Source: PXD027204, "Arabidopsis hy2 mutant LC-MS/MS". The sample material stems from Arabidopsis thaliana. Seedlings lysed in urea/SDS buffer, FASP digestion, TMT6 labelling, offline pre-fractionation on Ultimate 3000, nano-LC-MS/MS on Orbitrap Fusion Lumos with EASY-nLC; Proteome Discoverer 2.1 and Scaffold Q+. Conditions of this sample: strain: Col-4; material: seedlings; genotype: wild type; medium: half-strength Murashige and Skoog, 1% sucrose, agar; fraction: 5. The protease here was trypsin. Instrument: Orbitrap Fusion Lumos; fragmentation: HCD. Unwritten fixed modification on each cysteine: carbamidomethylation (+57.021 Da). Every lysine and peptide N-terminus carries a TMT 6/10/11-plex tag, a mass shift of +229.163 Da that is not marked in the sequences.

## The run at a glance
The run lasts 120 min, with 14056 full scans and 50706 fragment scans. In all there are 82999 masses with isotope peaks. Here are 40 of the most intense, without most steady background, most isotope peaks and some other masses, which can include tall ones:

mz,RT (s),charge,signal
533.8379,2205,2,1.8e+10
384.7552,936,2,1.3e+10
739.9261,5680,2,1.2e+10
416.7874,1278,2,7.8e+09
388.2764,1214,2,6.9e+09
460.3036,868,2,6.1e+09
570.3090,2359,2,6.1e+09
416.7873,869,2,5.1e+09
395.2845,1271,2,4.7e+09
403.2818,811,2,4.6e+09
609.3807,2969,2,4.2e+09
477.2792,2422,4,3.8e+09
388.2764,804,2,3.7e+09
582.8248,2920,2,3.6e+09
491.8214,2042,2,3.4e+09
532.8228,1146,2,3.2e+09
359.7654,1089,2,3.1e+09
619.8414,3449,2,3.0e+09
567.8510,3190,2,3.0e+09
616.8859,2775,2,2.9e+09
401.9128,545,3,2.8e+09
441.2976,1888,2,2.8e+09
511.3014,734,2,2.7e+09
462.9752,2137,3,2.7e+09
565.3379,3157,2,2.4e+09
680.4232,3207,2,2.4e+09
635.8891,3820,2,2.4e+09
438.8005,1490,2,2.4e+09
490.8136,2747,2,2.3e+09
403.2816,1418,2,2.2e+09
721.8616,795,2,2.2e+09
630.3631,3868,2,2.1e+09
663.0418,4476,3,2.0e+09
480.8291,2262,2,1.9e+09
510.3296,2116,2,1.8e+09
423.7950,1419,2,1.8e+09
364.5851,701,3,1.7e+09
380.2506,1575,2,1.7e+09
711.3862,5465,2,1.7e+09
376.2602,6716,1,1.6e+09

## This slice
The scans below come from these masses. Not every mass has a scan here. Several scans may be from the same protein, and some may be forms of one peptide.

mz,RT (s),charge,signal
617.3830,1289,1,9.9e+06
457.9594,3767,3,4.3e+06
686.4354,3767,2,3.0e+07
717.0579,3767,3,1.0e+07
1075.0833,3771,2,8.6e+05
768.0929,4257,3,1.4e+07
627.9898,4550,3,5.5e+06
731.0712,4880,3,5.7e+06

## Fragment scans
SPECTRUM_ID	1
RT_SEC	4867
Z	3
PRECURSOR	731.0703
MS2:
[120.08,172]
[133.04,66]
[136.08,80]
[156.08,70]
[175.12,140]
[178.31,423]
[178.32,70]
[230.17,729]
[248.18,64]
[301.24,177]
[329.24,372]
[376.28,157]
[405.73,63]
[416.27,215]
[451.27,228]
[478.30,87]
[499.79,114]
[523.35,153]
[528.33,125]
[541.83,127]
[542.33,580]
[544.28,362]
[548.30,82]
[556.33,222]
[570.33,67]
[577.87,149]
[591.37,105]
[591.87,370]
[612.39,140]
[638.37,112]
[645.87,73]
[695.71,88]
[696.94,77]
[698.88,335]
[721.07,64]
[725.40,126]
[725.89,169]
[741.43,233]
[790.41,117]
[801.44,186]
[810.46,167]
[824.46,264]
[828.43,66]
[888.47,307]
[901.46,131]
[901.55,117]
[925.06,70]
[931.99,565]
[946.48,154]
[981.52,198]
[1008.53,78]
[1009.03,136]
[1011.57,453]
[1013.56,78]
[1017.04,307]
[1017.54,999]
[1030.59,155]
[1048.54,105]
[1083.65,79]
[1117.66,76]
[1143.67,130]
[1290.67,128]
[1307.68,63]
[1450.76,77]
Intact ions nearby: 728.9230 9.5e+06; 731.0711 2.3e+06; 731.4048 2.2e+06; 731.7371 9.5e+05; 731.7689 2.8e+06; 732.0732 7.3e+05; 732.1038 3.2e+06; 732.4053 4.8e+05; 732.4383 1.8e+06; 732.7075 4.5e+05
Best hit: VSPVECFLEKPNTGR (99%)
From: Kinesin-like protein KIN-14A (KIN14A, Q9LX99)
Identified fragments: y1+ 175.12 | y5+ 544.28 | y6+ 901.55 | y6++ 451.27 | y7+ 1030.59 | y8+ 1143.67 | y9++ 645.87 | y10+ 1450.76 | y10++ 725.89 | y11++ 790.41 | y13++ 888.47 | y14++ 931.99 | b1+ 329.24 | b2+ 416.27 | b4+ 612.39 | b5+ 741.43 | b6+ 901.46 | b7+ 1048.54 | b9+ 1290.67 | b10++ 824.46 | y7-NH3+ 1013.56 | a1+ 301.24 | precursor-NH3+++ 725.40 | imm(F) 120.08 | imm(C(cam)) 133.04 | cleaved tag 230.17
Probably mixed in: DGKPVQVPIYDFK (3+, m/z 731.77): y1+ 376.28 | y2+ 523.35 | y3+ 638.37 | y4+ 801.44 | y6+ 1011.57 | b6+ 1083.65

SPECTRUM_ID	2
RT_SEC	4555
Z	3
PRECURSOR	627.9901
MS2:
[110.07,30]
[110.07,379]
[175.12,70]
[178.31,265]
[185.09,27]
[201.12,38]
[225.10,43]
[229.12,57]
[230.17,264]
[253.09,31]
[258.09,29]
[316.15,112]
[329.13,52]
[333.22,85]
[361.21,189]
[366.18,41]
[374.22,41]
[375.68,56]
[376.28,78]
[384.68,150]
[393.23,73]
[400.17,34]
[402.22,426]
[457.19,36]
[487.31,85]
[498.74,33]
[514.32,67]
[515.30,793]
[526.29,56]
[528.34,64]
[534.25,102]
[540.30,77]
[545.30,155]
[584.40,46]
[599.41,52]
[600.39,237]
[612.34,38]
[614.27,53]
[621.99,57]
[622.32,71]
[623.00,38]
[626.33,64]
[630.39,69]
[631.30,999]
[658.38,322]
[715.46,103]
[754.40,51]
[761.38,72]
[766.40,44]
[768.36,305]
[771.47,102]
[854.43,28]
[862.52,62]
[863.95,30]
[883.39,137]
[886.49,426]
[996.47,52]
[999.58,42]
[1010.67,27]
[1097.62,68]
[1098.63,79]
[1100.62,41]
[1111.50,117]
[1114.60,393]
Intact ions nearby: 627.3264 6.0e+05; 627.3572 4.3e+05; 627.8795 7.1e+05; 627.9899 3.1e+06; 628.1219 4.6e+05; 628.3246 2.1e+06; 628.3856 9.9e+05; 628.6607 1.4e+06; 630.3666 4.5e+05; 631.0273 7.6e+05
Best hit: MPSLLDIDHPCAQR (99%)
From: Kinesin-like protein KIN-14A (KIN14A, Q9LX99)
Identified fragments: y1+ 175.12 | y3+ 374.22 | y4+ 534.25 | y5+ 631.30 | y5++ 316.15 | y6+ 768.36 | y6++ 384.68 | y7+ 883.39 | y8+ 996.47 | y8++ 498.74 | y9+ 1111.50 | y13++ 761.38 | b1+ 361.21 | b3+ 545.30 | b4+ 658.38 | b5+ 771.47 | b6+ 886.49 | b7+ 999.58 | b8+ 1114.60 | b9++ 626.33 | b13++ 854.43 | y5-NH3+ 614.27 | a1+ 333.22 | a4+ 630.39 | precursor-H2O+++ 621.99 | int PS 185.09 | int SL 201.12 | int DH-CO 225.10 | int LD 229.12 | int DH 253.09 | int PC 258.09 | int IDH 366.18 | int PCAQ 457.19 | int PSLLD 526.29 | imm(H) 110.07 | cleaved tag 230.17 | precursor-H2O+++ isotope 622.32

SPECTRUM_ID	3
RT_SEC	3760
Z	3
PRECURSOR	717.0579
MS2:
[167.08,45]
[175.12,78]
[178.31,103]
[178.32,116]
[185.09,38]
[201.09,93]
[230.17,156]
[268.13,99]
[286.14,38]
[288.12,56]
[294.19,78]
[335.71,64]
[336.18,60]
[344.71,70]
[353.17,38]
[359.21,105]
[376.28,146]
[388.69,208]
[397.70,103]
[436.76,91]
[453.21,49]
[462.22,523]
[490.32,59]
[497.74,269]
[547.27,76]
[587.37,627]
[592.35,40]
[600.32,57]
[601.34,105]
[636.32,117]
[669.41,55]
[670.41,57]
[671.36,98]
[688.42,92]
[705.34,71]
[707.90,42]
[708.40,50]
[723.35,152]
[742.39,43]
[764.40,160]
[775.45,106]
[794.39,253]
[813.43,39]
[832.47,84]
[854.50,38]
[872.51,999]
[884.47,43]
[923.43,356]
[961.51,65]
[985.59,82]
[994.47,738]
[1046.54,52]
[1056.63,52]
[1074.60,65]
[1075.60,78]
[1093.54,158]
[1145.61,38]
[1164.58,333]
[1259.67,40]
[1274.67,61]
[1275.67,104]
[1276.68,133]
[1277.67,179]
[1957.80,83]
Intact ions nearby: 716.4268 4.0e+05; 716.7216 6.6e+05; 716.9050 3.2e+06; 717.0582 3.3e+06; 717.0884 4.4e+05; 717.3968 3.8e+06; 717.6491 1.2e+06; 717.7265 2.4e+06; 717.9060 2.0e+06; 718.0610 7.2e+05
Best hit: GEGYSAEAVALPSTPNK (99%)
From: Kinesin-like protein KIN-14A (KIN14A, Q9LX99)
Identified fragments: y1+ 376.28 | y2+ 490.32 | y3+ 587.37 | y3++ 294.19 | y4+ 688.42 | y4++ 344.71 | y5+ 775.45 | y6+ 872.51 | y6++ 436.76 | y7+ 985.59 | y8+ 1056.63 | b4+ 636.32 | b5+ 723.35 | b6+ 794.39 | b7+ 923.43 | b8+ 994.47 | b9+ 1093.54 | b10+ 1164.58 | b11+ 1277.67 | y4-H2O+ 670.41 | y4-H2O++ 335.71 | y6-H2O+ 854.50 | b5-H2O+ 705.34 | int PS-H2O 167.08 | int PS 185.09 | int AE 201.09 | int PST-H2O 268.13 | int PST 286.14 | int SAE 288.12 | cleaved tag 230.17

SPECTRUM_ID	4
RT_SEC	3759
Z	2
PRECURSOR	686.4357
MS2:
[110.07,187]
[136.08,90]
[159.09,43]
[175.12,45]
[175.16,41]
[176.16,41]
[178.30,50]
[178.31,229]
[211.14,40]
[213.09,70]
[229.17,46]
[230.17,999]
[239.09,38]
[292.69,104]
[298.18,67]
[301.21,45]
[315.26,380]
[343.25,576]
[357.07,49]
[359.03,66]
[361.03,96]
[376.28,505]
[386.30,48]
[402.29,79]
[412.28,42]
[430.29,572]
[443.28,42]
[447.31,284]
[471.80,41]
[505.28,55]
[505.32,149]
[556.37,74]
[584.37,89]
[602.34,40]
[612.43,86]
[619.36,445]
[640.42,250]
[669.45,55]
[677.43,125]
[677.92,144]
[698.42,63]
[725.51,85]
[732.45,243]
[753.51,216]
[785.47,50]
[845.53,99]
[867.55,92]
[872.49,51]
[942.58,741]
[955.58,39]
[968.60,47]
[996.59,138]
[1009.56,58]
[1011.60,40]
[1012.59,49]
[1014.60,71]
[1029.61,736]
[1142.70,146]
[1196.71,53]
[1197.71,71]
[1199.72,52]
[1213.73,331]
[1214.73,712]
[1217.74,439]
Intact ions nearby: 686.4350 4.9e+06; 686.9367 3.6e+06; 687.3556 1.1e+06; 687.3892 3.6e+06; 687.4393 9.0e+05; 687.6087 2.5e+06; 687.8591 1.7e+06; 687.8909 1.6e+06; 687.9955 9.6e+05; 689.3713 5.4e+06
Best hit: ISPLINEK (99%)
From: Kinesin-like protein KIN-14A (KIN14A, Q9LX99) (or a close relative)
Identified fragments: y1+ 376.28 | y2+ 505.32 | y3+ 619.36 | y4+ 732.45 | y5+ 845.53 | y6+ 942.58 | y6++ 471.80 | y7+ 1029.61 | b1+ 343.25 | b2+ 430.29 | b4+ 640.42 | b5+ 753.51 | b6+ 867.55 | b7+ 996.59 | y3-NH3+ 602.34 | y7-H2O+ 1011.60 | y7-NH3+ 1012.59 | b2-H2O+ 412.28 | a1+ 315.26 | a2+ 402.29 | a4+ 612.43 | a5+ 725.51 | a7+ 968.60 | precursor-H2O++ 677.43 | precursor-NH3++ 677.92 | int PL 211.14 | int SPL 298.18 | cleaved tag 230.17

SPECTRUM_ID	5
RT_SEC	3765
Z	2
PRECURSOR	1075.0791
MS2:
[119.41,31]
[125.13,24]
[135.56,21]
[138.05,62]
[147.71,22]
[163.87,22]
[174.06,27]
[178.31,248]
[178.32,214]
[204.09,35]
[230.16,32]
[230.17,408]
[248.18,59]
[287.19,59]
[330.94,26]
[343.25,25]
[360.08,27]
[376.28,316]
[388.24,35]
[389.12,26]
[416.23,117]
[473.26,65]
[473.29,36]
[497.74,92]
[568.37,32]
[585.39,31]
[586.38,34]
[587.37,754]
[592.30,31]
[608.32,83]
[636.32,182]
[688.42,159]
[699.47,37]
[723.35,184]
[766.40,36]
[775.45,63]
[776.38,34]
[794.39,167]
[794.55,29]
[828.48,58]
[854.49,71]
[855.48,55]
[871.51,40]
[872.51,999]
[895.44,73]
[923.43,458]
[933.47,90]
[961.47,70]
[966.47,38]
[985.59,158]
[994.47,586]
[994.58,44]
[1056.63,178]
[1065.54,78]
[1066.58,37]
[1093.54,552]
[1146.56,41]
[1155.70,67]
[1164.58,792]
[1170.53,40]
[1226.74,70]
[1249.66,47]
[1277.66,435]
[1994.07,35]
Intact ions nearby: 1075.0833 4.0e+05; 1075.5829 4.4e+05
The same neutral mass as scan 3, at another charge and at about the same time. Recurring here: scan 3's b11+, y1+, y3+, y4+, y5+, y6+, y7+ and y8+.
Best hit: GEGYSAEAVALPSTPNK (99%)
From: Kinesin-like protein KIN-14A (KIN14A, Q9LX99)
Identified fragments: y1+ 376.28 | y3+ 587.37 | y4+ 688.42 | y5+ 775.45 | y6+ 872.51 | y7+ 985.59 | y8+ 1056.63 | y9+ 1155.70 | y10+ 1226.74 | b1+ 287.19 | b2+ 416.23 | b3+ 473.26 | b4+ 636.32 | b5+ 723.35 | b6+ 794.39 | b7+ 923.43 | b8+ 994.47 | b9+ 1093.54 | b10+ 1164.58 | b11+ 1277.66 | y2-NH3+ 473.29 | y6-H2O+ 854.49 | y6-NH3+ 855.48 | b6-H2O+ 776.38 | b10-H2O+ 1146.56 | a2+ 388.24 | a4+ 608.32 | a6+ 766.40 | a7+ 895.44 | a8+ 966.47 | a9+ 1065.54 | a11+ 1249.66 | precursor-NH3++ 1066.58 | cleaved tag 230.17

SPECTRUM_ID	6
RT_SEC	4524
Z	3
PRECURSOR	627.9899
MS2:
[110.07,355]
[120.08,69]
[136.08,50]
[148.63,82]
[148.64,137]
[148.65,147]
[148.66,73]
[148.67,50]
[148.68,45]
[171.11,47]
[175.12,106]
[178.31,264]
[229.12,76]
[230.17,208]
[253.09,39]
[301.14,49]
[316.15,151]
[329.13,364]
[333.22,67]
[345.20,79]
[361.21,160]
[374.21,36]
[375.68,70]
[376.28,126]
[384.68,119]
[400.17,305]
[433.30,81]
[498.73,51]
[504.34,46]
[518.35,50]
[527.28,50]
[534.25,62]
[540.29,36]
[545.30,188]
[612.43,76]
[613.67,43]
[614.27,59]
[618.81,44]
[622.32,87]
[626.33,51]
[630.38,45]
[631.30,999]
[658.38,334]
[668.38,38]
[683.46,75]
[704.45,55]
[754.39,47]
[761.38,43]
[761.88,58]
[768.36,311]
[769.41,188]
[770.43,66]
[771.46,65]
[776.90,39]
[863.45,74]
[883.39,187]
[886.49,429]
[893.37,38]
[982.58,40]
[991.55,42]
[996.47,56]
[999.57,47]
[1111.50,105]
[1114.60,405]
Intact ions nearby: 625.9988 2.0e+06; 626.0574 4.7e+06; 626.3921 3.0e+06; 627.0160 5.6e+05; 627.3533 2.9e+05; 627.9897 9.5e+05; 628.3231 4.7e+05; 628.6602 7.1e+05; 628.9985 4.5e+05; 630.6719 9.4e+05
Same precursor as scan 2. Shared peaks include scan 2's y5++, y6+, y6++, y7+, y8+, y8++, y9+ and y13++.
Best hit: MPSLLDIDHPCAQR (99%)
From: Kinesin-like protein KIN-14A (KIN14A, Q9LX99)
Identified fragments: y1+ 175.12 | y3+ 374.21 | y4+ 534.25 | y5+ 631.30 | y5++ 316.15 | y6+ 768.36 | y6++ 384.68 | y7+ 883.39 | y8+ 996.47 | y8++ 498.73 | y9+ 1111.50 | y13++ 761.38 | b1+ 361.21 | b3+ 545.30 | b4+ 658.38 | b5+ 771.46 | b6+ 886.49 | b7+ 999.57 | b8+ 1114.60 | b9++ 626.33 | y5-NH3+ 614.27 | b3-H2O+ 527.28 | a1+ 333.22 | a4+ 630.38 | int LD 229.12 | int DH 253.09 | imm(H) 110.07 | cleaved tag 230.17 | y13++ isotope 761.88
Probably mixed in: VALVAPSDPVSVAAK (3+, m/z 628.05): y1+ 376.28 | y3+ 518.35 | b4+ 612.43 | b5+ 683.46 | y5+ 704.45 | b8+ 982.58

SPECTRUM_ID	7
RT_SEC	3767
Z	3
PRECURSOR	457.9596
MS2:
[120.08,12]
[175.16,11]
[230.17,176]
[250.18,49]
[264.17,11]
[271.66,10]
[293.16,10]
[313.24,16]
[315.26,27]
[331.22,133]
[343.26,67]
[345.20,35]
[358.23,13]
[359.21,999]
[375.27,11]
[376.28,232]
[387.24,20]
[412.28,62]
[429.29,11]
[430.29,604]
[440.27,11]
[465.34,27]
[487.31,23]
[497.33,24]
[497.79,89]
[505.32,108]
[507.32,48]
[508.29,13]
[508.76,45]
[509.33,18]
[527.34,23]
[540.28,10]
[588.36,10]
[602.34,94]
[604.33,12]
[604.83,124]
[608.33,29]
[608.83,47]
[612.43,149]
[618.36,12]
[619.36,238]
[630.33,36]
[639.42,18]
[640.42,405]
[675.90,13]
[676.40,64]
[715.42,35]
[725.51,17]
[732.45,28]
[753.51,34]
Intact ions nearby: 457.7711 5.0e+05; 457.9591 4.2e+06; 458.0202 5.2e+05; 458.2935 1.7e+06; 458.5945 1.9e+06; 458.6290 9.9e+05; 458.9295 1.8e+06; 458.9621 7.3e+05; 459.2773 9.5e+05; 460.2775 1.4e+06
Same neutral mass as scan 4, at another charge and at about the same time. Recurring here: scan 4's b1+, b2+, b4+, b5+, y1+, y2+, y3+ and y4+.
Best hit: ISPLINEK (99%)
From: Kinesin-like protein KIN-14A (KIN14A, Q9LX99) (or a close relative)
Identified fragments: y1+ 376.28 | y2+ 505.32 | y3+ 619.36 | y4+ 732.45 | b1+ 343.26 | b2+ 430.29 | b3+ 527.34 | b4+ 640.42 | b5+ 753.51 | y2-H2O+ 487.31 | y3-NH3+ 602.34 | y4-NH3+ 715.42 | b2-H2O+ 412.28 | b3-H2O+ 509.33 | a1+ 315.26 | a4+ 612.43 | a5+ 725.51 | cleaved tag 230.17

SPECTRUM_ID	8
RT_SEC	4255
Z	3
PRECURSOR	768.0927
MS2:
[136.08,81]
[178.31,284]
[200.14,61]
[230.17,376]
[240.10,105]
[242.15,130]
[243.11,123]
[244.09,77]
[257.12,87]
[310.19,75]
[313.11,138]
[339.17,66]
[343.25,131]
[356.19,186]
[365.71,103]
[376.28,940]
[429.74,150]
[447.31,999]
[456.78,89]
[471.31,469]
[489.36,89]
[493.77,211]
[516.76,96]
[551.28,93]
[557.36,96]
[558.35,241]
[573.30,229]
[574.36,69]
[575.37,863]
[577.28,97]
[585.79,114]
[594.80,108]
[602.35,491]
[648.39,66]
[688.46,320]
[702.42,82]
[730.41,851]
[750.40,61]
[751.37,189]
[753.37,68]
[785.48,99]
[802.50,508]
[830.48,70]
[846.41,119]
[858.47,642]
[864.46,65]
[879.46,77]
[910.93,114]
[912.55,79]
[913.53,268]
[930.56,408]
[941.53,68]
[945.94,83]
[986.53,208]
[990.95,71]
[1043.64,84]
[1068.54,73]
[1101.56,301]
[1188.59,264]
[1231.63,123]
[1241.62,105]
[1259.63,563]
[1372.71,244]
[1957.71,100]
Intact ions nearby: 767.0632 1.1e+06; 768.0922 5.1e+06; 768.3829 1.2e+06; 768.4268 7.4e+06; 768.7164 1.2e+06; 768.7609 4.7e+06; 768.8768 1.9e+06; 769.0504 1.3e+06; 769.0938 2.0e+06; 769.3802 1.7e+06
Best hit: LQMQQQDSAIQNLQAK (99%)
From: Kinesin-like protein KIN-14A (KIN14A, Q9LX99)
Identified fragments: y1+ 376.28 | y2+ 447.31 | y3+ 575.37 | y4+ 688.46 | y5+ 802.50 | y6+ 930.56 | y7+ 1043.64 | b1+ 343.25 | b2+ 471.31 | b3+ 602.35 | b4+ 730.41 | b5+ 858.47 | b6+ 986.53 | b7+ 1101.56 | b8+ 1188.59 | b9+ 1259.63 | b10+ 1372.71 | y3-H2O+ 557.36 | y3-NH3+ 558.35 | y5-NH3+ 785.48 | y6-NH3+ 913.53 | b9-H2O+ 1241.62 | a3+ 574.36 | a4+ 702.42 | a5+ 830.48 | a9+ 1231.63 | int IQ 242.15 | int QN 243.11 | int QD 244.09 | int QQ 257.12 | int IQN 356.19 | cleaved tag 230.17

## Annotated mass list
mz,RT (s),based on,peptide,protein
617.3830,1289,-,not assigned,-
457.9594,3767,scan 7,ISPLINEK,KIN14A (or a close relative)
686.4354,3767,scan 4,ISPLINEK,KIN14A (or a close relative)
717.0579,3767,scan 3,GEGYSAEAVALPSTPNK,KIN14A
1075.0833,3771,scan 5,GEGYSAEAVALPSTPNK,KIN14A
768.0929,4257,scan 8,LQMQQQDSAIQNLQAK,KIN14A
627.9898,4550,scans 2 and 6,MPSLLDIDHPCAQR,KIN14A
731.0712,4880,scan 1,VSPVECFLEKPNTGR,KIN14A

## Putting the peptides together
- Scans 1, 2, 3, 4, 5, 6, 7 and 8: 5 peptides of Kinesin-like protein KIN-14A (KIN14A, Q9LX99). These scans cover residues 122-129, 566-581, 685-701, 818-832 and 1108-1121 of its 1273 residues. 1 of the peptides could also come from a close relative.